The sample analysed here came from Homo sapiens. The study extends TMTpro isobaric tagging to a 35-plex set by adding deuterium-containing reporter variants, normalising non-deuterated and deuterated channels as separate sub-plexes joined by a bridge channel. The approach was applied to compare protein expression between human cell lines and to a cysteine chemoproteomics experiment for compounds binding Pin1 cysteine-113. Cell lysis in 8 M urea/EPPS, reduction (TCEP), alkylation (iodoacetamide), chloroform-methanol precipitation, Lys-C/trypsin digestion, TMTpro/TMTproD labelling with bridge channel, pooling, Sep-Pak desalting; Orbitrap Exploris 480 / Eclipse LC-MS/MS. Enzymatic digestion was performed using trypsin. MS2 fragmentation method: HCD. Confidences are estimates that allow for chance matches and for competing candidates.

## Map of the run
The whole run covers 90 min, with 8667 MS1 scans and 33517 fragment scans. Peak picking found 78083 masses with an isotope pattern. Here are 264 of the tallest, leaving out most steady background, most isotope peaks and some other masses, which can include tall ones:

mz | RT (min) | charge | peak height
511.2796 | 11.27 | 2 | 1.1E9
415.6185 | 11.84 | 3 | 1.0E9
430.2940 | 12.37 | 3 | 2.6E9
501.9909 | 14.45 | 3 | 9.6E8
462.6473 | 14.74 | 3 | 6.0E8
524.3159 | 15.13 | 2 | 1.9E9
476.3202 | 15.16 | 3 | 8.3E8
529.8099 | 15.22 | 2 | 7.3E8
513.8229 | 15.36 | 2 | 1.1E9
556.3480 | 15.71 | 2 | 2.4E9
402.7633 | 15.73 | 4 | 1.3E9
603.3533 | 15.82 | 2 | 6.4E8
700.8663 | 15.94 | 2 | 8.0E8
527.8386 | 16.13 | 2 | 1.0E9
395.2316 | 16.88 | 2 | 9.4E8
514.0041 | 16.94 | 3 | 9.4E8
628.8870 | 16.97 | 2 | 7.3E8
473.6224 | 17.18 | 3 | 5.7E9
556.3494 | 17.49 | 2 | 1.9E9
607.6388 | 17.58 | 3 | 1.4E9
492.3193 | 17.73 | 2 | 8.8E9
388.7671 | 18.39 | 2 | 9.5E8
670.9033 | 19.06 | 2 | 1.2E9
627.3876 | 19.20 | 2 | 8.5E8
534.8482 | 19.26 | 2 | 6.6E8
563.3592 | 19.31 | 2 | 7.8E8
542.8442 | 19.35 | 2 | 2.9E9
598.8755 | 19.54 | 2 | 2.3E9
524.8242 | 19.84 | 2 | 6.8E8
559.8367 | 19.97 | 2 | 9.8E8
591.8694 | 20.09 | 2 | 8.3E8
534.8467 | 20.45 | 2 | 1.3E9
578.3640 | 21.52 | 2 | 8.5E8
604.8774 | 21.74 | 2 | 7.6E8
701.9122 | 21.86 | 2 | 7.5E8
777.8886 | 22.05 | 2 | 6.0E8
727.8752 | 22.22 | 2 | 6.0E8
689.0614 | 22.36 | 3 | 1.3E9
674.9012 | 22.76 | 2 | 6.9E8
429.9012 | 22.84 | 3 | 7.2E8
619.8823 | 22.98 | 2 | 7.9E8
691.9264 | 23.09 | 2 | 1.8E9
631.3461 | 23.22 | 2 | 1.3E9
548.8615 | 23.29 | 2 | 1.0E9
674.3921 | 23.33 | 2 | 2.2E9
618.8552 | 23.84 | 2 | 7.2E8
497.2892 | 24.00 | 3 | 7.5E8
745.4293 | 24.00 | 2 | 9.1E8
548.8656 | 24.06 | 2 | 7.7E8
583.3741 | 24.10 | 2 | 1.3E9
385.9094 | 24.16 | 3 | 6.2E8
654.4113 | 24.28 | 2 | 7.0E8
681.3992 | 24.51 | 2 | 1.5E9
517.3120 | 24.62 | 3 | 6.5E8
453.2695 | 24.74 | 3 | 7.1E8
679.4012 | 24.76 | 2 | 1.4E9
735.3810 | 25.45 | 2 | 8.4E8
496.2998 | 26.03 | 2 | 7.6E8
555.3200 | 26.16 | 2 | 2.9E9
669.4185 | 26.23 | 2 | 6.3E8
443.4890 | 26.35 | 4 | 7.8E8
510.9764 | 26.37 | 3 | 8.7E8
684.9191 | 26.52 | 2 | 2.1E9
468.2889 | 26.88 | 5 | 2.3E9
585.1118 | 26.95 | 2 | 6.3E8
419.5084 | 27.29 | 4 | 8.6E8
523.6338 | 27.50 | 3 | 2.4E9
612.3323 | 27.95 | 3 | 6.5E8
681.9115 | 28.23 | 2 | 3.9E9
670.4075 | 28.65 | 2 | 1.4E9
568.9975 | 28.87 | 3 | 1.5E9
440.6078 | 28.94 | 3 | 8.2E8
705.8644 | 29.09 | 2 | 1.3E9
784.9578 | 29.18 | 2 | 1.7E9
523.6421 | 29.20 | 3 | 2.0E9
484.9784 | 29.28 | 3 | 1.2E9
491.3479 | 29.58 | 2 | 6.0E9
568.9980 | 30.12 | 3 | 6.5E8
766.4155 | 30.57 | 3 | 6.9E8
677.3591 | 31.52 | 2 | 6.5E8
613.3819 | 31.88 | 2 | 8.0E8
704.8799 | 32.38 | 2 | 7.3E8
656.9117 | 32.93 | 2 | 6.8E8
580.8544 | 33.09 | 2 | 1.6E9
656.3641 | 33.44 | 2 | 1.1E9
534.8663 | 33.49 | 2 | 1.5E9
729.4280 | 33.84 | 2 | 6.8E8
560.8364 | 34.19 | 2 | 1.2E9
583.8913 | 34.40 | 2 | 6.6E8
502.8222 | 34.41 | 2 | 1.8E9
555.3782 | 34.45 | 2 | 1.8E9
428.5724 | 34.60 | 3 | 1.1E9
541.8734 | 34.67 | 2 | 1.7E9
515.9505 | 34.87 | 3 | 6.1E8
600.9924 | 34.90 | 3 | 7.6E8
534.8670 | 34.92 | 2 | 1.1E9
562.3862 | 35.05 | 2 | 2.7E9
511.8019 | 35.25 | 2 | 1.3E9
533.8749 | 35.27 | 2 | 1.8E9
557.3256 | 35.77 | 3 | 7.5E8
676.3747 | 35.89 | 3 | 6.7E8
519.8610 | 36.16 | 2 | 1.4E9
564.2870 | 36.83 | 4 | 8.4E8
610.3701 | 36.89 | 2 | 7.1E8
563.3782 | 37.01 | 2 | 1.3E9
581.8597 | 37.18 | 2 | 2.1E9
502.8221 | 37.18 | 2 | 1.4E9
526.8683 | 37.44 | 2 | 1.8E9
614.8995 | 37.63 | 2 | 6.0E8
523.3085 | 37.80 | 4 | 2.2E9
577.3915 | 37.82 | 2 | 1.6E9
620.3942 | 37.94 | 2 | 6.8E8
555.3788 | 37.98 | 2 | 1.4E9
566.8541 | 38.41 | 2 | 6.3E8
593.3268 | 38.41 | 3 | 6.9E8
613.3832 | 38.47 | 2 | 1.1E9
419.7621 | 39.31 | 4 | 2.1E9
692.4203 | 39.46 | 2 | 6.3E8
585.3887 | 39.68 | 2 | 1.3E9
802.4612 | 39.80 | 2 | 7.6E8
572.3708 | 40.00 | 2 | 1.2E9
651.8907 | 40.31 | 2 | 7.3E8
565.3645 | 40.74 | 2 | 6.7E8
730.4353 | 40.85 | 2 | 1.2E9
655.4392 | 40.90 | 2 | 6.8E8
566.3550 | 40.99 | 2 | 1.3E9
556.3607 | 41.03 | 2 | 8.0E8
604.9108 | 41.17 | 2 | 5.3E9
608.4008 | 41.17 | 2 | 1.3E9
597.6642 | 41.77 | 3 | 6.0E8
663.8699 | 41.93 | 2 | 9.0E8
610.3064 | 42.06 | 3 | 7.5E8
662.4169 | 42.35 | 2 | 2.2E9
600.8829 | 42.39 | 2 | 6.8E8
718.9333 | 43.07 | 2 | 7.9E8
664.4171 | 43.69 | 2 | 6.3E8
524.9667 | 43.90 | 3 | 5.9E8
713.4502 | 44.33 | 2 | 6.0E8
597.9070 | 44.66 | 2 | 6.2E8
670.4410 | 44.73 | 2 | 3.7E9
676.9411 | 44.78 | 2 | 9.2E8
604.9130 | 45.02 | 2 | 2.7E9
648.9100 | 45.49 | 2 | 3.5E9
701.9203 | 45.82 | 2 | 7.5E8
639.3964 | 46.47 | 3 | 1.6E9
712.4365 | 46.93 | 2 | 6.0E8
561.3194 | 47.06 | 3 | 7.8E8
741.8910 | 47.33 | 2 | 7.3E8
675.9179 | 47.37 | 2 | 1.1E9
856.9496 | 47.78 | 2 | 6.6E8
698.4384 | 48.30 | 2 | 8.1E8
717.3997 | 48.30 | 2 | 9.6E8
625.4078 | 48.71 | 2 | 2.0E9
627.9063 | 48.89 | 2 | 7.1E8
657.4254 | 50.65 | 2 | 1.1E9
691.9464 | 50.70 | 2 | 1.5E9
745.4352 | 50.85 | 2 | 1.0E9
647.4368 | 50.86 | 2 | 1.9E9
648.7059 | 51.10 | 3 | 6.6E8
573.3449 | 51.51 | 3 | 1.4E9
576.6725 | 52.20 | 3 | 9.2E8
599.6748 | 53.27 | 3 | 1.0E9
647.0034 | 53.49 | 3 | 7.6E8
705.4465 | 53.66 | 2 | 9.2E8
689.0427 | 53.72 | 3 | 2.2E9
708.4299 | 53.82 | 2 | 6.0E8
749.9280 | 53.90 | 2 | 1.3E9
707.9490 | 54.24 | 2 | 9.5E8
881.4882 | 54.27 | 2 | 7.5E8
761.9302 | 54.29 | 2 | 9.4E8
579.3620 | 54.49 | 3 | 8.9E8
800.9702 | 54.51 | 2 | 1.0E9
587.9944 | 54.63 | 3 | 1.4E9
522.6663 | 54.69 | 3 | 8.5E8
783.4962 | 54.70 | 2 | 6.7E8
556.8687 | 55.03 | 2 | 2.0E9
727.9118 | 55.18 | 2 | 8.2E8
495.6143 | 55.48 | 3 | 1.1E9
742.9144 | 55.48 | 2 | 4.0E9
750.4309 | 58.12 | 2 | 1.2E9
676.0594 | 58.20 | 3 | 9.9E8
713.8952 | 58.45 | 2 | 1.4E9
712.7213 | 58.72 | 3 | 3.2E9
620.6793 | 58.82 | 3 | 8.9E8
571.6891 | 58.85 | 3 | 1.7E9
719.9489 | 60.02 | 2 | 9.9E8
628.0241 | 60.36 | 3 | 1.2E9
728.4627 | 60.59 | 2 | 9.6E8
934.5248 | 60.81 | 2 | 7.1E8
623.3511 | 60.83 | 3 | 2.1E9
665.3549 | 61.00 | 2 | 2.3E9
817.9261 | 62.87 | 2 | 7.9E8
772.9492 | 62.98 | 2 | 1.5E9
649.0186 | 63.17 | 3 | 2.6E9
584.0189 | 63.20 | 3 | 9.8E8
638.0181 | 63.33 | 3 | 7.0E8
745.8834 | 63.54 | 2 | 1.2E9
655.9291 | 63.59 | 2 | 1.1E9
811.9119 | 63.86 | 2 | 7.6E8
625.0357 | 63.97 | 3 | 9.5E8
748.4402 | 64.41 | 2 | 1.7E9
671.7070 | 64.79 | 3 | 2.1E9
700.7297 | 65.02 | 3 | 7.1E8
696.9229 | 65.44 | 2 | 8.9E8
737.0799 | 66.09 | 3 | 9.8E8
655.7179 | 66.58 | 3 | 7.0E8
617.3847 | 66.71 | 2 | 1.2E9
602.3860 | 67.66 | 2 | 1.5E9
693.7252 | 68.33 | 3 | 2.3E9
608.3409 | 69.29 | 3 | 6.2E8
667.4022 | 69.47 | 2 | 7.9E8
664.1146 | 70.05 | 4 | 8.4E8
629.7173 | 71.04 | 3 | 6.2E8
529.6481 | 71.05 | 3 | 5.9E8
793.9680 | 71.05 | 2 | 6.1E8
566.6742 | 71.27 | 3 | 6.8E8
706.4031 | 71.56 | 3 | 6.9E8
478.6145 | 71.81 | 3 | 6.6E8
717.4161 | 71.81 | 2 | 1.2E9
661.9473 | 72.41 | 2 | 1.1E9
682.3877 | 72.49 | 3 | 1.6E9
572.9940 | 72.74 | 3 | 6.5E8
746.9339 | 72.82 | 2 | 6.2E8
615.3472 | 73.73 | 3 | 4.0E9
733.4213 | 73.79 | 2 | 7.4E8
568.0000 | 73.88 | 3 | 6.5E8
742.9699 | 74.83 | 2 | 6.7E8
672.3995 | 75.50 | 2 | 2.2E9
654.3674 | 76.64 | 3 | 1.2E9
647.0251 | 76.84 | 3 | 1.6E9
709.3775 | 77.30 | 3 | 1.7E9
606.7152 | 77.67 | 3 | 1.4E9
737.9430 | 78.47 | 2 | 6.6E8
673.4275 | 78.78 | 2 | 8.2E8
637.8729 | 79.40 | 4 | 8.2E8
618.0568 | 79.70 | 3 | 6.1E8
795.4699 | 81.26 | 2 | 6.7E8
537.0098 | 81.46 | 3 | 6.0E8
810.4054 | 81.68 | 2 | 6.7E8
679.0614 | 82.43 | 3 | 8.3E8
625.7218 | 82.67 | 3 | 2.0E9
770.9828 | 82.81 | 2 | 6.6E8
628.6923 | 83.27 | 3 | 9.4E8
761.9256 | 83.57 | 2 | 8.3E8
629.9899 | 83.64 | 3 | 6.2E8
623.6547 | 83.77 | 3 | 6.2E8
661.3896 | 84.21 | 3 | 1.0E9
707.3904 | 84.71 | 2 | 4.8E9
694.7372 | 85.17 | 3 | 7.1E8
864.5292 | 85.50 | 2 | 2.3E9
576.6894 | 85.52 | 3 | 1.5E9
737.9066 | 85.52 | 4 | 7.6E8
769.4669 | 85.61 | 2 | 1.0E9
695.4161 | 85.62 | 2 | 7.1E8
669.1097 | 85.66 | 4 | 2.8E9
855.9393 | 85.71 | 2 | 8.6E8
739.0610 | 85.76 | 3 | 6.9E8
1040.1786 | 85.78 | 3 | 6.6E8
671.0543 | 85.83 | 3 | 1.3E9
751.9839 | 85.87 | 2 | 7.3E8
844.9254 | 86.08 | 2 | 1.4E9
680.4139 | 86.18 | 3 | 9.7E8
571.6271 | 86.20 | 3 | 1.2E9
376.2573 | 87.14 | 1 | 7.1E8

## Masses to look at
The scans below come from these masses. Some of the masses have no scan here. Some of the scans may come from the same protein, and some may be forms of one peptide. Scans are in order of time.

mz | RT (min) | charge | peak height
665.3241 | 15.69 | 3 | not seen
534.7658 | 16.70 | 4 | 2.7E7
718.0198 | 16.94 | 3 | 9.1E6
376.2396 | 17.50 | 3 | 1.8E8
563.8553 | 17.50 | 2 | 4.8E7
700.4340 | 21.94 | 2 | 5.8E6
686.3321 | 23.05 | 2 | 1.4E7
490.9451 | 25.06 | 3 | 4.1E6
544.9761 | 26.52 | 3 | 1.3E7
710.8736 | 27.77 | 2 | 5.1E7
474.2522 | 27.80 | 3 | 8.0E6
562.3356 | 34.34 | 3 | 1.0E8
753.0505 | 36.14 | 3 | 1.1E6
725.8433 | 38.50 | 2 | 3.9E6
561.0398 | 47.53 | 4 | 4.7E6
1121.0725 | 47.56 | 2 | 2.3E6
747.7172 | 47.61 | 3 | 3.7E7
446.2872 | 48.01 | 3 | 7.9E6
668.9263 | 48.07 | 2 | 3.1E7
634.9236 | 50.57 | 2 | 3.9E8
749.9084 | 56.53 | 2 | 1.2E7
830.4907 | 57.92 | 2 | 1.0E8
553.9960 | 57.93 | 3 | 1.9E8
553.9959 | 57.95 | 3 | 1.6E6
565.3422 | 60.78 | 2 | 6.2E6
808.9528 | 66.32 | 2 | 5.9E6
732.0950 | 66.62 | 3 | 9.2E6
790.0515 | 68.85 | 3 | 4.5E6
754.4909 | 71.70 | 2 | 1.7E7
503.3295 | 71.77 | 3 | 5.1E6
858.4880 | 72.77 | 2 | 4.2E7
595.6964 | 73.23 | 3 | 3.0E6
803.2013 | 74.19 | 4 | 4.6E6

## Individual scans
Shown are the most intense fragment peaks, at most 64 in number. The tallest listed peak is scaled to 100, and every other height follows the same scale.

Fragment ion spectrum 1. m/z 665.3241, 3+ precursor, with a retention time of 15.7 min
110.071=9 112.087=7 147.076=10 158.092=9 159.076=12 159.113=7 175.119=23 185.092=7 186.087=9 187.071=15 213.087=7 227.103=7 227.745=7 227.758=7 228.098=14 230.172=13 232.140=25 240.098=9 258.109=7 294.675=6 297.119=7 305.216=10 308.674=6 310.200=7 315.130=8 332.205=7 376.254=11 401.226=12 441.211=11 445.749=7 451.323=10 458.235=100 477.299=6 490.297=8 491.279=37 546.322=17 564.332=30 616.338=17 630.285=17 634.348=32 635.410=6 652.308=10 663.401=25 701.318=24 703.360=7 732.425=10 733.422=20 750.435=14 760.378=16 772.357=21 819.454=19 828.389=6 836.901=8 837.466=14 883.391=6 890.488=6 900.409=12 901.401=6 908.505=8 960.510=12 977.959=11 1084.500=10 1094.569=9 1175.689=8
Peptide candidates:
1. (tmtpro)-ATSVSSAGEQAAGDPEGR 0.90
Source protein: Pantothenate kinase 2, mitochondrial (PANK2, Q9BZ23)
Ion assignments: 175.119 [y1], 232.140 [y2], 458.235 [y4], 630.285 [y6], 701.318 [y7], 772.357 [y8], 900.409 [y9], 376.254 [b1], 477.299 [b2], 564.332 [b3], 663.401 [b4], 750.435 [b5], 837.466 [b6], 908.505 [b7], 1094.569 [b9], 158.092 [y1-NH3], 441.211 [y4-NH3], 883.391 [y9-NH3], 546.322 [b3-H2O], 732.425 [b5-H2O], 819.454 [b6-H2O], 890.488 [b7-H2O], 635.410 [a4], 159.076 [internal SA], 185.092 [internal DP-CO], 187.071 [internal GE], 213.087 [internal DP], 227.103 [internal PE], 240.098 [internal EQ-H2O], 258.109 [internal EQ], 297.119 [internal GEQ-H2O], 315.130 [internal GEQ], 112.087 [R-NH3 immonium], 305.216 [cleaved tag]

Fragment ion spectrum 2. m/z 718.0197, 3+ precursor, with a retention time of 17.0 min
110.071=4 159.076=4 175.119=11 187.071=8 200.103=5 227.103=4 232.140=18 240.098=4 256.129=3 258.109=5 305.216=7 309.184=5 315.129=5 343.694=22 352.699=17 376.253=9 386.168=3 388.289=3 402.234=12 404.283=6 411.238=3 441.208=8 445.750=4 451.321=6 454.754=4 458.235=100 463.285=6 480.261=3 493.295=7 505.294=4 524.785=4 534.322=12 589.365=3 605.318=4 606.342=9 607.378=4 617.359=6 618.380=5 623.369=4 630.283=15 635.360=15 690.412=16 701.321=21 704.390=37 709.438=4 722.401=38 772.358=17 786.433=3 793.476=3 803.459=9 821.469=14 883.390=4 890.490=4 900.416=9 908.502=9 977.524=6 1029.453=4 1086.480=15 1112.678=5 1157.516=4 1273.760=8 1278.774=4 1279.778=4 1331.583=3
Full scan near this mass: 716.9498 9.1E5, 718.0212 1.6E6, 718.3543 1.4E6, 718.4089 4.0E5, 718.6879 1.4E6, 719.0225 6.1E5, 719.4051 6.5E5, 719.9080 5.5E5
Against scan 1, this peptide measures about 158.09 Da heavier. Recurring here: that scan's b1, y1, y2, y4, y6, y7, y8 and y9. Shifted by that mass: that scan's b4 to 821.469 (b6 here), b5 to 908.502 (b7 here).
Peptide candidates:
1. (tmtpro)-ASATSVSSAGEQAAGDPEGR 0.99
Source protein: Pantothenate kinase 2, mitochondrial (PANK2, Q9BZ23)
Ion assignments: 175.119 [y1], 232.140 [y2], 458.235 [y4], 630.283 [y6], 701.321 [y7], 772.358 [y8], 900.416 [y9], 1029.453 [y10], 1086.480 [y11], 1157.516 [y12], 1331.583 [y14], 376.253 [b1], 463.285 [b2], 534.322 [b3], 722.401 [b5], 821.469 [b6], 908.502 [b7], 441.208 [y4-NH3], 883.390 [y9-NH3], 617.359 [b4-H2O], 704.390 [b5-H2O], 803.459 [b6-H2O], 890.490 [b7-H2O], 977.524 [b8-H2O], 793.476 [a6], 159.076 [internal SA], 187.071 [internal GE], 200.103 [internal QA], 227.103 [internal PE], 240.098 [internal EQ-H2O], 258.109 [internal EQ], 315.129 [internal GEQ], 386.168 [internal AGEQ], 305.216 [cleaved tag]

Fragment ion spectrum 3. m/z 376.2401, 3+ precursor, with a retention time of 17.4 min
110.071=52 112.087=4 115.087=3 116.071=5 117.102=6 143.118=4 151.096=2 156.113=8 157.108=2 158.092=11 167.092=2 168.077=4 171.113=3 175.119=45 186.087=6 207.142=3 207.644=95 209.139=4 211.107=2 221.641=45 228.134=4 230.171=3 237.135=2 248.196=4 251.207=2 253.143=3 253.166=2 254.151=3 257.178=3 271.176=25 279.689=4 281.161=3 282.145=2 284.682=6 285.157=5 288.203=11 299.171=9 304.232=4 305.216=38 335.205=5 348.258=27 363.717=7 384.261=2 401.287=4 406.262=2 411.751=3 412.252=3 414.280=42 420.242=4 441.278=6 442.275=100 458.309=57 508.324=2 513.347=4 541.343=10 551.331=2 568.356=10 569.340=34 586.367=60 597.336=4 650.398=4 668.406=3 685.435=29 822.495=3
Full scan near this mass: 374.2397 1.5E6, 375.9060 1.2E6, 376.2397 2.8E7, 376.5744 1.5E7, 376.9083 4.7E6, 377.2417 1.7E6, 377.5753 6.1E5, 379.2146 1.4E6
Peptide candidates:
1. (tmtpro)-HVQGILR 0.99
Source protein: Putative small nuclear ribonucleoprotein G-like protein 15 (SNRPGP15, A8MWD9) (or a close relative)
Ion assignments: 175.119 [y1], 288.203 [y2], 401.287 [y3], 458.309 [y4], 586.367 [y5], 685.435 [y6], 442.275 [b1], 221.641 [b1^2], 541.343 [b2], 271.176 [b2^2], 335.205 [b3^2], 363.717 [b4^2], 157.108 [y1-H2O], 158.092 [y1-NH3], 384.261 [y3-NH3], 441.278 [y4-NH3], 569.340 [y5-NH3], 668.406 [y6-NH3], 414.280 [a1], 513.347 [a2], 143.118 [internal GI-CO], 171.113 [internal GI], 186.087 [internal QG], 228.134 [internal VQ], 285.157 [internal VQG], 299.171 [internal QGI], 110.071 [H immonium], 112.087 [R-NH3 immonium], 305.216 [cleaved tag]

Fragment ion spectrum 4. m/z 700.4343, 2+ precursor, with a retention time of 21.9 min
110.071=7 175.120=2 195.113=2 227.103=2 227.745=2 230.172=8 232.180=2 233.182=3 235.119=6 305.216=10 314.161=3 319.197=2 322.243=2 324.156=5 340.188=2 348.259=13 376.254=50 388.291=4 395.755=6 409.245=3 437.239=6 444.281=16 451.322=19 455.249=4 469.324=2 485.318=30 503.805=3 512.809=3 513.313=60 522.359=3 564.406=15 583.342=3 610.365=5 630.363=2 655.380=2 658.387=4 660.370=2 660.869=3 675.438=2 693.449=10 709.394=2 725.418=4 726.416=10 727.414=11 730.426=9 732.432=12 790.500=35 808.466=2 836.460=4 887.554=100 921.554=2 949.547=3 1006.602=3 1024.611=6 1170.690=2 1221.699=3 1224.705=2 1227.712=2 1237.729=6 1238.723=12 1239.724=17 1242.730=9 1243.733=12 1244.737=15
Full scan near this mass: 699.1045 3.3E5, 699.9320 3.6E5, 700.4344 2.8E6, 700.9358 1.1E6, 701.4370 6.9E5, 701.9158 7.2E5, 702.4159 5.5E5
Peptide candidates:
1. (tmtpro)-AHPPELK(tmtpro) 0.99
Source protein: Putative small nuclear ribonucleoprotein G-like protein 15 (SNRPGP15, A8MWD9) (or a close relative)
Ion assignments: 451.322 [y1], 564.406 [y2], 693.449 [y3], 790.500 [y4], 395.755 [y4^2], 887.554 [y5], 444.281 [y5^2], 1024.611 [y6], 512.809 [y6^2], 376.254 [b1], 513.313 [b2], 610.365 [b3], 836.460 [b5], 949.547 [b6], 675.438 [y3-H2O], 1006.602 [y6-H2O], 503.805 [y6-H2O^2], 348.259 [a1], 485.318 [a2], 808.466 [a5], 921.554 [a6], 195.113 [internal PP], 227.103 [internal PE], 235.119 [internal HP], 324.156 [internal PPE], 340.188 [internal PEL], 437.239 [internal PPEL], 110.071 [H immonium], 305.216 [cleaved tag]

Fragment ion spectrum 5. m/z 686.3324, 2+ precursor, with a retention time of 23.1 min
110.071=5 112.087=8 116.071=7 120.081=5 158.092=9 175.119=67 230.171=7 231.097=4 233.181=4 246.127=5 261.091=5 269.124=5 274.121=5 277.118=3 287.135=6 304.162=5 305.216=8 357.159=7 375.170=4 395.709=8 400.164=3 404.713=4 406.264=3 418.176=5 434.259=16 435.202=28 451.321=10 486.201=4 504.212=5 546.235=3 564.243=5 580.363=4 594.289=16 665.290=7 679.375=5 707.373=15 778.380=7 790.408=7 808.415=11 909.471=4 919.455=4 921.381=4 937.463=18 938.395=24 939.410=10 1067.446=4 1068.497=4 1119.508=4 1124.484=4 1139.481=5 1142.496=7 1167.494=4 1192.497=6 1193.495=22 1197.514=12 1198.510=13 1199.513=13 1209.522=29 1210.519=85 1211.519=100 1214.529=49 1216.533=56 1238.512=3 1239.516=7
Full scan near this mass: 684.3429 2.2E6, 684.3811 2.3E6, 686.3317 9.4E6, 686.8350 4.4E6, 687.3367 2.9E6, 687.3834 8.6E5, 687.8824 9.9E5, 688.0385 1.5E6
Peptide candidates:
1. (tmtpro)-EC(cam)LTEMER 0.99
Source protein: Glucose-induced degradation protein 8 homolog (GID8, Q9NWU2)
Ion assignments: 175.119 [y1], 304.162 [y2], 435.202 [y3], 564.243 [y4], 665.290 [y5], 778.380 [y6], 938.395 [y7], 434.259 [b1], 594.289 [b2], 707.373 [b3], 808.415 [b4], 937.463 [b5], 1068.497 [b6], 158.092 [y1-NH3], 287.135 [y2-NH3], 418.176 [y3-NH3], 546.235 [y4-H2O], 921.381 [y7-NH3], 790.408 [b4-H2O], 919.455 [b5-H2O], 406.264 [a1], 679.375 [a3], 909.471 [a5], 357.159 [internal C(cam)LT-H2O], 375.170 [internal C(cam)LT], 504.212 [internal C(cam)LTE], 112.087 [R-NH3 immonium], 305.216 [cleaved tag]

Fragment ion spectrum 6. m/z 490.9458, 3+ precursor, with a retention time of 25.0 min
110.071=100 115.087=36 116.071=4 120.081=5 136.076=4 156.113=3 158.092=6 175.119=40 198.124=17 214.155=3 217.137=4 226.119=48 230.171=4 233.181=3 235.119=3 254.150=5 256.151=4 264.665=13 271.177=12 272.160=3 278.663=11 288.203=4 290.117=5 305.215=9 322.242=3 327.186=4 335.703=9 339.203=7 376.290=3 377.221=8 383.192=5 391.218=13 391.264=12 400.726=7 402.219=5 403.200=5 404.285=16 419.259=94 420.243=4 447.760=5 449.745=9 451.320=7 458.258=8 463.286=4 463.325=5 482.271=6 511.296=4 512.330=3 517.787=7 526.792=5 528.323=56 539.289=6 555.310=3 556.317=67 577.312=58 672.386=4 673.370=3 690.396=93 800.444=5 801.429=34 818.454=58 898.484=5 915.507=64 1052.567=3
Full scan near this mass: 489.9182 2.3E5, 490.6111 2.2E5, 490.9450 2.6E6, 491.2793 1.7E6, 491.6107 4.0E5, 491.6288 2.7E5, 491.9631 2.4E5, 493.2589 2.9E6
Peptide candidates:
1. (tmtpro)-NHPQLSAMIR 0.99
Source protein: Testis-specific Y-encoded-like protein 1 (TSPYL1, Q9H0U9)
Ion assignments: 175.119 [y1], 288.203 [y2], 577.312 [y5], 690.396 [y6], 818.454 [y7], 915.507 [y8], 458.258 [y8^2], 419.259 [b1], 556.317 [b2], 278.663 [b2^2], 327.186 [b3^2], 391.218 [b4^2], 447.760 [b5^2], 526.792 [b7^2], 158.092 [y1-NH3], 271.177 [y2-NH3], 402.219 [y3-NH3], 672.386 [y6-H2O], 673.370 [y6-NH3], 800.444 [y7-H2O], 801.429 [y7-NH3], 400.726 [y7-H2O^2], 898.484 [y8-NH3], 449.745 [y8-NH3^2], 539.289 [b2-NH3], 482.271 [b6-H2O^2], 517.787 [b7-H2O^2], 391.264 [a1], 528.323 [a2], 198.124 [internal PQ-CO], 226.119 [internal PQ], 235.119 [internal HP], 254.150 [internal LSA-H2O], 272.160 [internal LSA], 290.117 [internal SAM], 339.203 [internal PQL], 403.200 [internal LSAM], 110.071 [H immonium], 305.215 [cleaved tag]

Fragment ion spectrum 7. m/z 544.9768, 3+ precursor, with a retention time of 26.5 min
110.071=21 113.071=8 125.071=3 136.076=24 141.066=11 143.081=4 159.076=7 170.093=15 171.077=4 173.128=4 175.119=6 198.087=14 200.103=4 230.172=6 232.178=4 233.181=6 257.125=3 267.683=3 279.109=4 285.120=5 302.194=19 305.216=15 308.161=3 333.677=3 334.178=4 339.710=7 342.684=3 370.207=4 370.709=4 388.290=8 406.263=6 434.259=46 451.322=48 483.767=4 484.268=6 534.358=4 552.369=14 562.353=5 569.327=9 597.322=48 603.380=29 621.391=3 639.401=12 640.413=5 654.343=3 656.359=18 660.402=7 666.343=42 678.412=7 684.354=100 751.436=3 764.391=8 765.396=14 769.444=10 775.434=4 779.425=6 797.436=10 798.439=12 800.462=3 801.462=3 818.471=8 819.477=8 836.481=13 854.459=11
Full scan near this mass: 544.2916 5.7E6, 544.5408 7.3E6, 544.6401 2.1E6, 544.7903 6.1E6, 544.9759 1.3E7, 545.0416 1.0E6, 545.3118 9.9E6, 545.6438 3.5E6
Peptide candidates:
1. (tmtpro)-EYSIGTGS(-h2o)TK(tmtpro) 0.75
2. (tmtpro)-EYSIGTGST(-h2o)K(tmtpro) 0.05
The peaks do not settle the modification site.
Source protein: Interferon-induced, double-stranded RNA-activated protein kinase (EIF2AK2, P19525), if the peptide is right
Ion assignments (top candidate): 451.322 [y1], 552.369 [y2], 621.391 [y3], 678.412 [y4], 339.710 [y4^2], 836.481 [y6], 434.259 [b1], 597.322 [b2], 684.354 [b3], 797.436 [b4], 854.459 [b5], 534.358 [y2-H2O], 267.683 [y2-H2O^2], 603.380 [y3-H2O], 302.194 [y3-H2O^2], 660.402 [y4-H2O], 818.471 [y6-H2O], 666.343 [b3-H2O], 779.425 [b4-H2O], 406.263 [a1], 569.327 [a2], 656.359 [a3], 769.444 [a4], 141.066 [internal GT-H2O], 143.081 [internal S(-h2o)T-CO], 159.076 [internal GT], 171.077 [internal S(-h2o)T], 285.120 [internal GTGS(-h2o)], 136.076 [Y immonium], 305.216 [cleaved tag], 819.477 [y6-H2O M+1]

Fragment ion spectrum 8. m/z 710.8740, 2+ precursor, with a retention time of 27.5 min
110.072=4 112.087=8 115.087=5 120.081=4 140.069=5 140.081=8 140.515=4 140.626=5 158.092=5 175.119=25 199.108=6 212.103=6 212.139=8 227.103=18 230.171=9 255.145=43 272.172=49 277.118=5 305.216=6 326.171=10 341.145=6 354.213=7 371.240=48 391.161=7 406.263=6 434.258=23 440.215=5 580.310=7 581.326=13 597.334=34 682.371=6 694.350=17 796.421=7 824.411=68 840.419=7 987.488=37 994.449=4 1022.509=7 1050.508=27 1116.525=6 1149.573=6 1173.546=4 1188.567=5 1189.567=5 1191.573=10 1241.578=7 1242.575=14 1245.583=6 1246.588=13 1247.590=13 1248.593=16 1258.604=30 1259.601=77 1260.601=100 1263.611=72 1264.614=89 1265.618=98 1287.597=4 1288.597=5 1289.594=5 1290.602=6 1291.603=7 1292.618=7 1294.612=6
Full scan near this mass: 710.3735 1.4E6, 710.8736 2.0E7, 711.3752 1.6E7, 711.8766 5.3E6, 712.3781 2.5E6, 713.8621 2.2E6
Peptide candidates:
1. (tmtpro)-EFENPEVPR 0.99
Source protein: Double-strand-break repair protein rad21 homolog (RAD21, O60216)
Ion assignments: 175.119 [y1], 272.172 [y2], 371.240 [y3], 597.334 [y5], 840.419 [y7], 987.488 [y8], 434.258 [b1], 581.326 [b2], 824.411 [b4], 1050.508 [b6], 1149.573 [b7], 158.092 [y1-NH3], 255.145 [y2-NH3], 354.213 [y3-NH3], 580.310 [y5-NH3], 694.350 [y6-NH3], 406.263 [a1], 682.371 [a3], 796.421 [a4], 1022.509 [a6], 326.171 [internal PEV], 341.145 [internal ENP], 391.161 [internal FEN], 440.215 [internal NPEV], 112.087 [R-NH3 immonium], 120.081 [F immonium], 305.216 [cleaved tag]

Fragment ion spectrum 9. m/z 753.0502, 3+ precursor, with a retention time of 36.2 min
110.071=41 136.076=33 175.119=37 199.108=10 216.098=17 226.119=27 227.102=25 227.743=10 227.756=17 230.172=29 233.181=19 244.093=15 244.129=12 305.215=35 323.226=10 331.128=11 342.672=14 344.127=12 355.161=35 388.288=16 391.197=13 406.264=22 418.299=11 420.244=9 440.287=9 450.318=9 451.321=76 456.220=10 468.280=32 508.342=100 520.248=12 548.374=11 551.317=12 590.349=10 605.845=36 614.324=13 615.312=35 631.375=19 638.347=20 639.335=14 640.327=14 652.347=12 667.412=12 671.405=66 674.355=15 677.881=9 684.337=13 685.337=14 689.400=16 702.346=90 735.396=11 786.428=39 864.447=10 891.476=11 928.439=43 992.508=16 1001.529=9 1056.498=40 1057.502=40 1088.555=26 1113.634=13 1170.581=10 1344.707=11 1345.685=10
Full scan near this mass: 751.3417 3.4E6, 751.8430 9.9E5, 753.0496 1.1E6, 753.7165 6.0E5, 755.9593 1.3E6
Peptide candidates:
1. (tmtpro)-YM(ox)SPEQISSQDYGK(tmtpro) 0.99
Source protein: Interferon-induced, double-stranded RNA-activated protein kinase (EIF2AK2, P19525)
Ion assignments: 451.321 [y1], 508.342 [y2], 671.405 [y3], 786.428 [y4], 1001.529 [y6], 1088.555 [y7], 468.280 [b1], 615.312 [b2], 702.346 [b3], 928.439 [b5], 1056.498 [b6], 551.317 [b2-CH4SO], 638.347 [b3-CH4SO], 684.337 [b3-H2O], 735.396 [b4-CH4SO], 864.447 [b5-CH4SO], 992.508 [b6-CH4SO], 440.287 [a1], 674.355 [a3], 199.108 [internal PE-CO], 216.098 [internal SQ], 227.102 [internal PE], 244.093 [internal QD], 331.128 [internal SQD], 355.161 [internal PEQ], 136.076 [Y immonium], 305.215 [cleaved tag], 1057.502 [b6 M+1]

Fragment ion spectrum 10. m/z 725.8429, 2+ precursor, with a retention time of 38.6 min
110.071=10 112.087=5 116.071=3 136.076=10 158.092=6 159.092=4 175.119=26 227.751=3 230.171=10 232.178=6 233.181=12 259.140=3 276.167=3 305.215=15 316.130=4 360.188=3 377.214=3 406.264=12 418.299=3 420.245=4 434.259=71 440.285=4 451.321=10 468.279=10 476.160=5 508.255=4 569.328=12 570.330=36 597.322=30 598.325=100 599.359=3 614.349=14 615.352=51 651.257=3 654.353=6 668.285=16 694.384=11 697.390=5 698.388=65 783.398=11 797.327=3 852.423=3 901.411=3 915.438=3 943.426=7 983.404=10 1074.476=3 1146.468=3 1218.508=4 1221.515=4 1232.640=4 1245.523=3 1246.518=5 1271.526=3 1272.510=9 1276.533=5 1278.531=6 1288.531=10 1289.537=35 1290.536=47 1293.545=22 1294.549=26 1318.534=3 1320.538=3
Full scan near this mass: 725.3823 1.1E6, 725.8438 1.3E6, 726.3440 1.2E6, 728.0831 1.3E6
Peptide candidates:
1. (tmtpro)-YWEC(cam)MTTR 0.99
Source protein: Set1/Ash2 histone methyltransferase complex subunit ASH2 (ASH2L, Q9UBL3)
Ion assignments: 175.119 [y1], 276.167 [y2], 377.214 [y3], 508.255 [y4], 668.285 [y5], 797.327 [y6], 983.404 [y7], 468.279 [b1], 654.353 [b2], 783.398 [b3], 943.426 [b4], 1074.476 [b5], 158.092 [y1-NH3], 259.140 [y2-NH3], 360.188 [y3-NH3], 651.257 [y5-NH3], 440.285 [a1], 915.438 [a4], 112.087 [R-NH3 immonium], 136.076 [Y immonium], 159.092 [W immonium], 305.215 [cleaved tag]

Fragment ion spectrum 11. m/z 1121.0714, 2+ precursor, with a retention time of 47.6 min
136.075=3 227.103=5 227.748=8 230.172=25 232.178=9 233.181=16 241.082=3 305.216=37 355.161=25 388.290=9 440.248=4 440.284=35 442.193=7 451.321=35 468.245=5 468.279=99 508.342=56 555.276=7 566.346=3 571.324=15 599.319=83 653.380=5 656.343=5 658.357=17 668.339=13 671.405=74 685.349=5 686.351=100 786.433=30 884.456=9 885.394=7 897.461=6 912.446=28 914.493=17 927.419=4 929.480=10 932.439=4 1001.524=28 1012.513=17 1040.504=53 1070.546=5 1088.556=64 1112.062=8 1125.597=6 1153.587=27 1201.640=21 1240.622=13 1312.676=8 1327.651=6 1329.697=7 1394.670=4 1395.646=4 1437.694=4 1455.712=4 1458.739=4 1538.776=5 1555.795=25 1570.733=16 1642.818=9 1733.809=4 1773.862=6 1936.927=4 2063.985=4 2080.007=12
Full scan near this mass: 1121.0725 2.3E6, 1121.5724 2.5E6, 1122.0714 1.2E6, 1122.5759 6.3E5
Relative to scan 9, this peptide measures about 16.00 Da lighter. The peaks in common include scan 9's b1, y1, y2, y3, y4, y6 and y7. Shifted by that mass: that scan's b2 to 599.319, b3 to 686.351, b5 to 912.446, b6 to 1040.504.
Peptide candidates:
1. (tmtpro)-YMSPEQISSQDYGK(tmtpro) 0.99
Source protein: Interferon-induced, double-stranded RNA-activated protein kinase (EIF2AK2, P19525)
Ion assignments: 451.321 [y1], 508.342 [y2], 671.405 [y3], 786.433 [y4], 914.493 [y5], 1001.524 [y6], 1088.556 [y7], 1201.640 [y8], 1329.697 [y9], 1458.739 [y10], 1555.795 [y11], 1642.818 [y12], 1773.862 [y13], 468.279 [b1], 599.319 [b2], 686.351 [b3], 912.446 [b5], 1040.504 [b6], 1153.587 [b7], 1240.622 [b8], 1327.651 [b9], 1455.712 [b10], 1570.733 [b11], 1733.809 [b12], 897.461 [y5-NH3], 1070.546 [y7-H2O], 1312.676 [y9-NH3], 656.343 [y9-H2O^2], 1538.776 [y11-NH3], 668.339 [b3-H2O], 1437.694 [b10-H2O], 440.284 [a1], 571.324 [a2], 658.357 [a3], 884.456 [a5], 1012.513 [a6], 1125.597 [a7], 1112.062 [precursor-H2O^2], 227.103 [internal PE], 355.161 [internal PEQ], 442.193 [internal SPEQ], 468.245 [internal PEQI], 555.276 [internal PEQIS], 136.075 [Y immonium], 305.216 [cleaved tag]

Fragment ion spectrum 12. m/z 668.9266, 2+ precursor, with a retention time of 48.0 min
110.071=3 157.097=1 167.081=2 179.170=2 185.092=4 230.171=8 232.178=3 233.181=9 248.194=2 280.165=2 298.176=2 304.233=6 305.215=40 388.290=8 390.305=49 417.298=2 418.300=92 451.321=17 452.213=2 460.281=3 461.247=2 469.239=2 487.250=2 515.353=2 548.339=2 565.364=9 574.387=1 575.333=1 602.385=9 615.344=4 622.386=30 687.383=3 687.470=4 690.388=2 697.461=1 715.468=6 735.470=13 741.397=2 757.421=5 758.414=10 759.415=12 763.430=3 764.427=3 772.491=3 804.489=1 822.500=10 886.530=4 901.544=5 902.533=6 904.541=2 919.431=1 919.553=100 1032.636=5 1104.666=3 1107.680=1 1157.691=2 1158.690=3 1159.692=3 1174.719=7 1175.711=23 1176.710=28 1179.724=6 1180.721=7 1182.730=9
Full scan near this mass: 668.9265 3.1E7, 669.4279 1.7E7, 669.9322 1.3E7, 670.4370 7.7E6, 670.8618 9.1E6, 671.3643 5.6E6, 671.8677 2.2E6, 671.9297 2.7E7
Peptide candidates:
1. (tmtpro)-LPSLGNK(tmtpro) 0.99
Source protein: Cystine/glutamate transporter (SLC7A11, Q9UPY5)
Ion assignments: 451.321 [y1], 565.364 [y2], 622.386 [y3], 735.470 [y4], 822.500 [y5], 919.553 [y6], 460.281 [y6^2], 418.300 [b1], 515.353 [b2], 602.385 [b3], 715.468 [b4], 772.491 [b5], 886.530 [b6], 548.339 [y2-NH3], 804.489 [y5-H2O], 901.544 [y6-H2O], 902.533 [y6-NH3], 697.461 [b4-H2O], 390.305 [a1], 574.387 [a3], 687.470 [a4], 157.097 [internal PS-CO], 167.081 [internal PS-H2O], 185.092 [internal PS], 280.165 [internal PSL-H2O], 298.176 [internal PSL], 469.239 [internal PSLGN], 305.215 [cleaved tag]

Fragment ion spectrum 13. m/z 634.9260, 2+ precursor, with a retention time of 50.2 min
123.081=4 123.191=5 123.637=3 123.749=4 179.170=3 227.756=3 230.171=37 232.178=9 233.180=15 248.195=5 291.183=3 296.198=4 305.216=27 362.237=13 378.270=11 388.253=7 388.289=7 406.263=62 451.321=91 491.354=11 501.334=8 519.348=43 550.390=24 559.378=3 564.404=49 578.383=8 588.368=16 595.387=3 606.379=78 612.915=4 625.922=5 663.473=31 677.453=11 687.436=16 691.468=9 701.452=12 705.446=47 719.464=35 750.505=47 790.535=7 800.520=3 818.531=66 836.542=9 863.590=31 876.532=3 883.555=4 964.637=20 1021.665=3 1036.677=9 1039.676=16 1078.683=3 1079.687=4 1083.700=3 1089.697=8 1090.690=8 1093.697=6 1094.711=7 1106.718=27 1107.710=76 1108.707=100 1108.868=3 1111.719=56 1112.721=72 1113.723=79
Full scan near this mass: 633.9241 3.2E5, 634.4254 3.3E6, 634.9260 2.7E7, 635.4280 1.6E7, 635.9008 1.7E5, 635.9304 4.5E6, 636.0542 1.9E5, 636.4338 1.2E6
Peptide candidates:
1. (tmtpro)-TLVLHLLR 0.80
Source protein: Disintegrin and metalloproteinase domain-containing protein 7 (ADAM7, Q9H2U9), if the peptide is right
Ion assignments: 750.505 [y6], 863.590 [y7], 406.263 [b1], 519.348 [b2], 1094.711 [b7], 501.334 [b2-H2O], 378.270 [a1], 491.354 [a2], 625.922 [precursor-H2O^2], 305.216 [cleaved tag]

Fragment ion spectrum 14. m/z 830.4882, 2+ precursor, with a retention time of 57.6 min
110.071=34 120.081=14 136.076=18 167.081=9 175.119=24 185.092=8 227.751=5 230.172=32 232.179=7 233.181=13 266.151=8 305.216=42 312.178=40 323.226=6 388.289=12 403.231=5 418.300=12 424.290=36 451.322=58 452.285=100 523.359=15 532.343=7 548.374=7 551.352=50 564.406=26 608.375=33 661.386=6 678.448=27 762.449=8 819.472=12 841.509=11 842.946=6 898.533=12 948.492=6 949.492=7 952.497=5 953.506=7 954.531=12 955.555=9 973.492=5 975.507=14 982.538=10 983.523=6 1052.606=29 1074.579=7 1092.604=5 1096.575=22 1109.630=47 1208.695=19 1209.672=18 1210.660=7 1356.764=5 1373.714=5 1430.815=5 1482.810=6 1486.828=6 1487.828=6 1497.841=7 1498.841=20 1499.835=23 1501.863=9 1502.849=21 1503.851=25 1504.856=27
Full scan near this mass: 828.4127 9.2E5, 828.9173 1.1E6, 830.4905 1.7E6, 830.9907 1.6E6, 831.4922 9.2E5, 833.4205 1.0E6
Peptide candidates:
1. (tmtpro)-FVGPGGYNLK(tmtpro) 0.99
Source protein: Polyribonucleotide nucleotidyltransferase 1, mitochondrial (PNPT1, Q8TCS8)
Ion assignments: 451.322 [y1], 564.406 [y2], 678.448 [y3], 841.509 [y4], 898.533 [y5], 955.555 [y6], 1052.606 [y7], 1109.630 [y8], 1208.695 [y9], 452.285 [b1], 551.352 [b2], 608.375 [b3], 762.449 [b5], 819.472 [b6], 982.538 [b7], 1096.575 [b8], 1209.672 [b9], 1092.604 [y8-NH3], 424.290 [a1], 523.359 [a2], 120.081 [F immonium], 136.076 [Y immonium], 305.216 [cleaved tag]

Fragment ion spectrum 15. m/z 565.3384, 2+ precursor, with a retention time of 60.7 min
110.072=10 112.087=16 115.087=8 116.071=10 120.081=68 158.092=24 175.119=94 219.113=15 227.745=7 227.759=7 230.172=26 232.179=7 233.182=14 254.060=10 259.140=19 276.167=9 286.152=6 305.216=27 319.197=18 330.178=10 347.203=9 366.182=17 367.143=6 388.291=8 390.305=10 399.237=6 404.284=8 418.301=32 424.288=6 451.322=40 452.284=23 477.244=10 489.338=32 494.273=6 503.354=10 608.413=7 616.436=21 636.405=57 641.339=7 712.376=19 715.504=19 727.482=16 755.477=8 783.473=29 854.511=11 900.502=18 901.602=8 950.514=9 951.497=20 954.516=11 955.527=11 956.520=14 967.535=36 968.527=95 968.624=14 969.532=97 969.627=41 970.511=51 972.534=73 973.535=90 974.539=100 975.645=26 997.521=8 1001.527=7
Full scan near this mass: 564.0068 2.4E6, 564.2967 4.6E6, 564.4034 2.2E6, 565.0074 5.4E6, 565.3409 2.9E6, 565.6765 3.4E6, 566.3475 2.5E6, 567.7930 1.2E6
Peptide candidates:
1. (tmtpro)-IAFFATR 0.99
Source protein: Histone-lysine N-methyltransferase SUV39H1 (SUV39H1, O43463)
Ion assignments: 175.119 [y1], 276.167 [y2], 347.203 [y3], 494.273 [y4], 641.339 [y5], 712.376 [y6], 418.301 [b1], 489.338 [b2], 636.405 [b3], 783.473 [b4], 854.511 [b5], 158.092 [y1-NH3], 259.140 [y2-NH3], 330.178 [y3-NH3], 477.244 [y4-NH3], 390.305 [a1], 608.413 [a3], 755.477 [a4], 366.182 [internal AFF], 112.087 [R-NH3 immonium], 120.081 [F immonium], 305.216 [cleaved tag]

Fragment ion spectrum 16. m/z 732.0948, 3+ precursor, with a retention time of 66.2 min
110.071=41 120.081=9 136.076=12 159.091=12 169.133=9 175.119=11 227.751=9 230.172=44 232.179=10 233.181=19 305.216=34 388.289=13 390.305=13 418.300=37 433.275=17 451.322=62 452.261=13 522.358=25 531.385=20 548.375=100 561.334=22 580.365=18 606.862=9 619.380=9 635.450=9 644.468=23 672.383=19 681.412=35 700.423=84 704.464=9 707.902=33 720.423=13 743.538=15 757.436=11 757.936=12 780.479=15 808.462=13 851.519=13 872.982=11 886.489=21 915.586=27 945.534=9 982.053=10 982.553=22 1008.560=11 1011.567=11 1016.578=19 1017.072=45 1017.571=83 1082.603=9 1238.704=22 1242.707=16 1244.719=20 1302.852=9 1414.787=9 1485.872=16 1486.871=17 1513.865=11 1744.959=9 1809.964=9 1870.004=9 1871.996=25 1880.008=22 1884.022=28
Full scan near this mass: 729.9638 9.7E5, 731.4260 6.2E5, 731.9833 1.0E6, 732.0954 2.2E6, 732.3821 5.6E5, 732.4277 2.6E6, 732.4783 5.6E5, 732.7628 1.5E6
Peptide candidates:
1. (tmtpro)-QQWRPVLMAVTEK(tmtpro) 0.99
Source protein: Beta-2-syntrophin (SNTB2, Q13425)
Ion assignments: 451.322 [y1], 580.365 [y2], 681.412 [y3], 780.479 [y4], 851.519 [y5], 982.553 [y6], 433.275 [b1], 561.334 [b2], 452.261 [b4^2], 606.862 [b7^2], 672.383 [b8^2], 1414.787 [b9], 707.902 [b9^2], 1513.865 [b10], 757.436 [b10^2], 808.462 [y11-H2O^2], 1744.959 [y12-NH3], 872.982 [y12-NH3^2], 886.489 [b4-NH3], 1082.603 [b6-NH3], 1485.872 [a10], 159.091 [W immonium], 305.216 [cleaved tag], 757.936 [b10^2 M+1], 1486.871 [a10 M+1]

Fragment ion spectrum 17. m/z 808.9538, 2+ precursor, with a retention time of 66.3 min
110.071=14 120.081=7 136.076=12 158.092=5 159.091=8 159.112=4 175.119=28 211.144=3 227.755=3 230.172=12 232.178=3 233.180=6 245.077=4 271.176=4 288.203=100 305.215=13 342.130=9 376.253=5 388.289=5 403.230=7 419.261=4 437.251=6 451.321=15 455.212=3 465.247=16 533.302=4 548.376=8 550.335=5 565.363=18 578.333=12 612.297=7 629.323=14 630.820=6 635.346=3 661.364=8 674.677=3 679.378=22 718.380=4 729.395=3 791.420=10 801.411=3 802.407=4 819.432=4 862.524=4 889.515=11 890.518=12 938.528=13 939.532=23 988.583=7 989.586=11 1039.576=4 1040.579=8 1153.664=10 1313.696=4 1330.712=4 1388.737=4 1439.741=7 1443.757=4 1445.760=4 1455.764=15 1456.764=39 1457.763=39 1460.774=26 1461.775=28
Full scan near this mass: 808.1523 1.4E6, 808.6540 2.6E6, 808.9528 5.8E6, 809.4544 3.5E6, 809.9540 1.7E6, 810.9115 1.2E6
Peptide candidates:
1. (tmtpro)-C(cam)LTPLVPEDLR 0.99
Source protein: Double-strand-break repair protein rad21 homolog (RAD21, O60216)
Ion assignments: 175.119 [y1], 288.203 [y2], 403.230 [y3], 629.323 [y5], 938.528 [y8], 1039.576 [y9], 465.247 [b1], 578.333 [b2], 679.378 [b3], 889.515 [b5], 988.583 [b6], 158.092 [y1-NH3], 271.176 [y2-NH3], 612.297 [y5-NH3], 661.364 [b3-H2O], 437.251 [a1], 550.335 [a2], 342.130 [internal PED], 455.212 [internal PEDL], 305.215 [cleaved tag], 890.518 [b5 M+1]

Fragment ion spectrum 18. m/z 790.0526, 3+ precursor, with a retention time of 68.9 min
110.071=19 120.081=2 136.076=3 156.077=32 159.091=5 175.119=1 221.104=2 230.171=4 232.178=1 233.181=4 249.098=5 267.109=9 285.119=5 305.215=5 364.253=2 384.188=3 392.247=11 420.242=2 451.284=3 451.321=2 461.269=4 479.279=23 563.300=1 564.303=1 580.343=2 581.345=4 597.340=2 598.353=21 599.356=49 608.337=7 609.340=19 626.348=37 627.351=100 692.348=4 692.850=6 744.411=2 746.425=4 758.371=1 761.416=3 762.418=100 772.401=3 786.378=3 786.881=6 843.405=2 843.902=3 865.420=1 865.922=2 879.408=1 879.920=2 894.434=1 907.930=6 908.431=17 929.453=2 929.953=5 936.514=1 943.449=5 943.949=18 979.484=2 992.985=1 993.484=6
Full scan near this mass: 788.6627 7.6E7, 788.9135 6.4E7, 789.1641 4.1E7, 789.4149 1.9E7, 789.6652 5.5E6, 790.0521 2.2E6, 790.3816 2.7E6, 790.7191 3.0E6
Peptide candidates:
1. (tmtpro)-DLTYRPMSDMGWGAVVEH 0.95
Source protein: Set1/Ash2 histone methyltransferase complex subunit ASH2 (ASH2L, Q9UBL3)
Ion assignments: 156.077 [y1], 285.119 [y2], 384.188 [y3], 420.242 [b1], 692.348 [b9^2], 786.378 [b11^2], 907.930 [b13^2], 943.449 [b14^2], 992.985 [b15^2], 267.109 [y2-H2O], 936.514 [b5-NH3], 392.247 [a1], 110.071 [H immonium], 136.076 [Y immonium], 159.091 [W immonium], 305.215 [cleaved tag], 692.850 [b9^2 M+1]

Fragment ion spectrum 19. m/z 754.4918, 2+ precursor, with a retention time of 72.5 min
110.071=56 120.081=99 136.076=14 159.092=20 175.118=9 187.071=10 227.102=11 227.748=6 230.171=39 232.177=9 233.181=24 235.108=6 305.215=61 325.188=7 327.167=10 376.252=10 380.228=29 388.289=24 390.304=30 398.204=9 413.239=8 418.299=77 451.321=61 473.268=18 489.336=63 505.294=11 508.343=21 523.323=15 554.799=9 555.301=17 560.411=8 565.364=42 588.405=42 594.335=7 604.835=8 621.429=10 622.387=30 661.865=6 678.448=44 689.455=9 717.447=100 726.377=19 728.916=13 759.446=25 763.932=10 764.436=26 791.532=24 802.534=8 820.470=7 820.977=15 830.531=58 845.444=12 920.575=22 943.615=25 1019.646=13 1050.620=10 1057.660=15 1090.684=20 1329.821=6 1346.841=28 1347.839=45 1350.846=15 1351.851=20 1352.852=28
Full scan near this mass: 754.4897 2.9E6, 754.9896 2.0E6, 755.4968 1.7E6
Peptide candidates:
1. (tmtpro)-LAVEILNK(tmtpro) 0.99
Source protein: Interferon-induced, double-stranded RNA-activated protein kinase (EIF2AK2, P19525)
Ion assignments: 451.321 [y1], 565.364 [y2], 678.448 [y3], 791.532 [y4], 920.575 [y5], 1019.646 [y6], 1090.684 [y7], 418.299 [b1], 489.336 [b2], 588.405 [b3], 717.447 [b4], 830.531 [b5], 943.615 [b6], 1057.660 [b7], 390.304 [a1], 560.411 [a3], 689.455 [a4], 802.534 [a5], 413.239 [internal AVEI], 305.215 [cleaved tag]

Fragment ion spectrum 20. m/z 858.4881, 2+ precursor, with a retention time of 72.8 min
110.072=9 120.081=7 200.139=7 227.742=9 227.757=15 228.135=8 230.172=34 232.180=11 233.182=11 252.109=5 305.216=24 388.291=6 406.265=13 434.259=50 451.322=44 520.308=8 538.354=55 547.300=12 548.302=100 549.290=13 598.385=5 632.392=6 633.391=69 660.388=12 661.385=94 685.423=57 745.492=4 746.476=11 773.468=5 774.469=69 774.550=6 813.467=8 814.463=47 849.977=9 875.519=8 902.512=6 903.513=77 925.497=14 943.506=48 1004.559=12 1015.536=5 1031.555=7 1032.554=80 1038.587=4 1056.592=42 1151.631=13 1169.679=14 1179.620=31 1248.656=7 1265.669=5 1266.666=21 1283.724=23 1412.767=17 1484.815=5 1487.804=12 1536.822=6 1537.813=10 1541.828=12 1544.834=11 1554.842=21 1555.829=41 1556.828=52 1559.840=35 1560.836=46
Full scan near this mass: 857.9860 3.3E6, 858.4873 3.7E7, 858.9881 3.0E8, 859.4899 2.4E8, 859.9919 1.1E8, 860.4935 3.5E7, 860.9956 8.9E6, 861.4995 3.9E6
Peptide candidates:
1. (tmtpro)-EGAVLAGEFSK(tmtpro) 0.70
Source protein: Isoform 2 of Tyrosine-protein phosphatase non-receptor type 18 (PTPN18, Q99952-2), if the peptide is right
Ion assignments: 451.322 [y1], 538.354 [y2], 685.423 [y3], 814.463 [y4], 434.259 [b1], 661.385 [b4], 774.469 [b5], 1265.669 [b10], 925.497 [y6-NH3], 1038.587 [y7-NH3], 406.265 [a1], 633.391 [a4], 746.476 [a5], 849.977 [precursor-NH3^2], 228.135 [internal GAV], 120.081 [F immonium], 305.216 [cleaved tag]

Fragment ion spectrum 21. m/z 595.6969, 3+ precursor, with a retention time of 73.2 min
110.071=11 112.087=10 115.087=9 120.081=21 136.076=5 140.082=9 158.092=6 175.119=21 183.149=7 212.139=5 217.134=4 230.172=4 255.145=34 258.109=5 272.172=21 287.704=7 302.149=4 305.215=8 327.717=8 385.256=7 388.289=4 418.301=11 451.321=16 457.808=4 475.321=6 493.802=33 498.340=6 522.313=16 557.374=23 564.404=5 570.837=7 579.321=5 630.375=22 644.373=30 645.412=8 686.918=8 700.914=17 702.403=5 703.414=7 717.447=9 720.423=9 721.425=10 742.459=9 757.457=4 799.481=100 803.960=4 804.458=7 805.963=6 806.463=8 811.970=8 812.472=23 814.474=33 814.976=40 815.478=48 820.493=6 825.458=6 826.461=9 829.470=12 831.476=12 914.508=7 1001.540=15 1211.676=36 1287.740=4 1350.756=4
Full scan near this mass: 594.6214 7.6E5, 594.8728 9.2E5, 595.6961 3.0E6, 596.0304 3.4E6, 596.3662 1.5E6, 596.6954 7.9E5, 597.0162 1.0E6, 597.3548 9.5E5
Peptide candidates:
1. (tmtpro)-LRPLSDGPFLLPR 0.99
Source protein: Polyribonucleotide nucleotidyltransferase 1, mitochondrial (PNPT1, Q8TCS8)
Ion assignments: 175.119 [y1], 272.172 [y2], 385.256 [y3], 498.340 [y4], 645.412 [y5], 742.459 [y6], 799.481 [y7], 914.508 [y8], 1001.540 [y9], 1211.676 [y11], 418.301 [b1], 287.704 [b2^2], 493.802 [b6^2], 522.313 [b7^2], 570.837 [b8^2], 1287.740 [b9], 644.373 [b9^2], 700.914 [b10^2], 757.457 [b11^2], 158.092 [y1-NH3], 255.145 [y2-NH3], 1350.756 [y12-NH3], 557.374 [b2-NH3], 327.717 [b3-NH3^2], 302.149 [internal GPF], 112.087 [R-NH3 immonium], 120.081 [F immonium], 305.215 [cleaved tag]

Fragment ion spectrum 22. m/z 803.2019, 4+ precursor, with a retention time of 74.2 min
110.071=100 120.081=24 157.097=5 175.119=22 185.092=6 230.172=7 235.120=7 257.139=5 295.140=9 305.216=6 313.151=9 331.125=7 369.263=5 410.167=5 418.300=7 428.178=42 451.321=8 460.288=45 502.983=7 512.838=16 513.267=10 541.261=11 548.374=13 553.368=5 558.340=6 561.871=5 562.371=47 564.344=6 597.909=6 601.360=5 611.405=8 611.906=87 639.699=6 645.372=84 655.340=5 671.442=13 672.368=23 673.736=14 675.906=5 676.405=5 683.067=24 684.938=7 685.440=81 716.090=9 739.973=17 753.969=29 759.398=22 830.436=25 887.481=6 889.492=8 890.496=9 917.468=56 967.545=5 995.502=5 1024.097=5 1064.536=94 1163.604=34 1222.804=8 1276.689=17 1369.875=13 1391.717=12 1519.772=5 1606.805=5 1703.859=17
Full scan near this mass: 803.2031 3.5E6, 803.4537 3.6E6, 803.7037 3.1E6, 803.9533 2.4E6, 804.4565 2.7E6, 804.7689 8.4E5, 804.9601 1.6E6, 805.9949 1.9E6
Peptide candidates:
1. (tmtpro)-K(tmtpro)VTSVVFHPSQDLVFSASPDATIR 0.99
Source protein: Pre-mRNA-processing factor 19 (PRPF19, Q9UMS4)
Ion assignments: 175.119 [y1], 460.288 [y4], 672.368 [y6], 759.398 [y7], 830.436 [y8], 917.468 [y9], 1064.536 [y10], 1163.604 [y11], 1276.689 [y12], 1391.717 [y13], 1519.772 [y14], 1606.805 [y15], 1703.859 [y16], 369.263 [b1^2], 512.838 [b4^2], 562.371 [b5^2], 1222.804 [b6], 611.906 [b6^2], 1369.875 [b7], 685.440 [b7^2], 753.969 [b8^2], 502.983 [b8^3], 564.344 [b10^3], 967.545 [b12^2], 645.372 [b12^3], 1024.097 [b13^2], 683.067 [b13^3], 716.090 [b14^3], 655.340 [y6-NH3], 553.368 [b5-H2O^2], 157.097 [internal PS-CO], 185.092 [internal PS], 235.120 [internal HP], 295.140 [internal PSQ-H2O], 313.151 [internal PSQ], 331.125 [internal SQD], 428.178 [internal PSQD], 541.261 [internal PSQDL], 110.071 [H immonium], 120.081 [F immonium], 305.216 [cleaved tag]

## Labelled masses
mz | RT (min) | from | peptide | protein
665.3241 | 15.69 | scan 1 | (tmtpro)-ATSVSSAGEQAAGDPEGR | PANK2
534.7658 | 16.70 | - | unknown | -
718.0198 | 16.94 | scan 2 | (tmtpro)-ASATSVSSAGEQAAGDPEGR | PANK2
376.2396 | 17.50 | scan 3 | (tmtpro)-HVQGILR | SNRPGP15 (or a close relative)
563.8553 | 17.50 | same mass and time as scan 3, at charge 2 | (tmtpro)-HVQGILR | SNRPGP15 (or a close relative)
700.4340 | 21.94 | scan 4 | (tmtpro)-AHPPELK(tmtpro) | SNRPGP15 (or a close relative)
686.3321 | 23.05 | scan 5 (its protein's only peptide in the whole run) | (tmtpro)-EC(cam)LTEMER | GID8 (rests on one peptide)
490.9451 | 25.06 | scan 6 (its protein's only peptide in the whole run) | (tmtpro)-NHPQLSAMIR | TSPYL1 (rests on one peptide)
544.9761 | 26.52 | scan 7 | (tmtpro)-EYSIGTGS(-h2o)TK(tmtpro) (uncertain) | EIF2AK2, if the peptide is right
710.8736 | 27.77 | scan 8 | (tmtpro)-EFENPEVPR | RAD21
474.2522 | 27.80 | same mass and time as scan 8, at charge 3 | (tmtpro)-EFENPEVPR | RAD21
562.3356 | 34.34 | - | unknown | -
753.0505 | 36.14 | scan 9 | (tmtpro)-YM(ox)SPEQISSQDYGK(tmtpro) | EIF2AK2
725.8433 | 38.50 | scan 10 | (tmtpro)-YWEC(cam)MTTR | ASH2L
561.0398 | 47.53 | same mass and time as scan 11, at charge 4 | (tmtpro)-YMSPEQISSQDYGK(tmtpro) | EIF2AK2
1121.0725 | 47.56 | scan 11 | (tmtpro)-YMSPEQISSQDYGK(tmtpro) | EIF2AK2
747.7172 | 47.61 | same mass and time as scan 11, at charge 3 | (tmtpro)-YMSPEQISSQDYGK(tmtpro) | EIF2AK2
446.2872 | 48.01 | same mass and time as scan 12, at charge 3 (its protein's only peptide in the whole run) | (tmtpro)-LPSLGNK(tmtpro) | SLC7A11 (rests on one peptide)
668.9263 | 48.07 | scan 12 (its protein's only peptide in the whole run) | (tmtpro)-LPSLGNK(tmtpro) | SLC7A11 (rests on one peptide)
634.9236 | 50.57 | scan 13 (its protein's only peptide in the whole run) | (tmtpro)-TLVLHLLR (uncertain) | ADAM7, if the peptide is right (rests on one peptide)
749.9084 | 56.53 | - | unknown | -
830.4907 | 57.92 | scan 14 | (tmtpro)-FVGPGGYNLK(tmtpro) | PNPT1
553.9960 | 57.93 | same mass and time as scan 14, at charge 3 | (tmtpro)-FVGPGGYNLK(tmtpro) | PNPT1
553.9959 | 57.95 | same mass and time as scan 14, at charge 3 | (tmtpro)-FVGPGGYNLK(tmtpro) | PNPT1
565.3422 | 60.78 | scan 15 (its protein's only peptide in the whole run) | (tmtpro)-IAFFATR | SUV39H1 (rests on one peptide)
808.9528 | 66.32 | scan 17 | (tmtpro)-C(cam)LTPLVPEDLR | RAD21
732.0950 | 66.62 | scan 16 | (tmtpro)-QQWRPVLMAVTEK(tmtpro) | SNTB2
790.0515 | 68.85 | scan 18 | (tmtpro)-DLTYRPMSDMGWGAVVEH | ASH2L
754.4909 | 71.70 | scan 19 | (tmtpro)-LAVEILNK(tmtpro) | EIF2AK2
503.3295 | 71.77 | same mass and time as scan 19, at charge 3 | (tmtpro)-LAVEILNK(tmtpro) | EIF2AK2
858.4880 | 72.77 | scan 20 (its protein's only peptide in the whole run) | (tmtpro)-EGAVLAGEFSK(tmtpro) (uncertain) | PTPN18, if the peptide is right (rests on one peptide)
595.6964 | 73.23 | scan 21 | (tmtpro)-LRPLSDGPFLLPR | PNPT1
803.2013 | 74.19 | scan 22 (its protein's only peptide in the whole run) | (tmtpro)-K(tmtpro)VTSVVFHPSQDLVFSASPDATIR | PRPF19 (rests on one peptide)

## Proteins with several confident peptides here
- Scans 1 and 2: 2 peptides of Pantothenate kinase 2, mitochondrial (PANK2, Q9BZ23). These scans cover residues 139-158 of its 570 residues.
- Scans 3 and 4: 2 peptides of Putative small nuclear ribonucleoprotein G-like protein 15 (SNRPGP15, A8MWD9). These scans cover residues 4-10 and 26-32 of its 76 residues. Each could also come from a close relative.
- Scans 8 and 17: 2 peptides of Double-strand-break repair protein rad21 homolog (RAD21, O60216). These scans cover residues 392-402 and 419-427 of its 631 residues.
- Scans 9, 11 and 19: 2 peptides of Interferon-induced, double-stranded RNA-activated protein kinase (EIF2AK2, P19525). These scans cover residues 70-77 and 454-467 of its 551 residues. Scan 7 may belong here too.
- Scans 10 and 18: 2 peptides of Set1/Ash2 histone methyltransferase complex subunit ASH2 (ASH2L, Q9UBL3). These scans cover residues 204-211 and 588-605 of its 628 residues.
- Scans 14 and 21: 2 peptides of Polyribonucleotide nucleotidyltransferase 1, mitochondrial (PNPT1, Q8TCS8). These scans cover residues 13-25 and 620-629 of its 783 residues.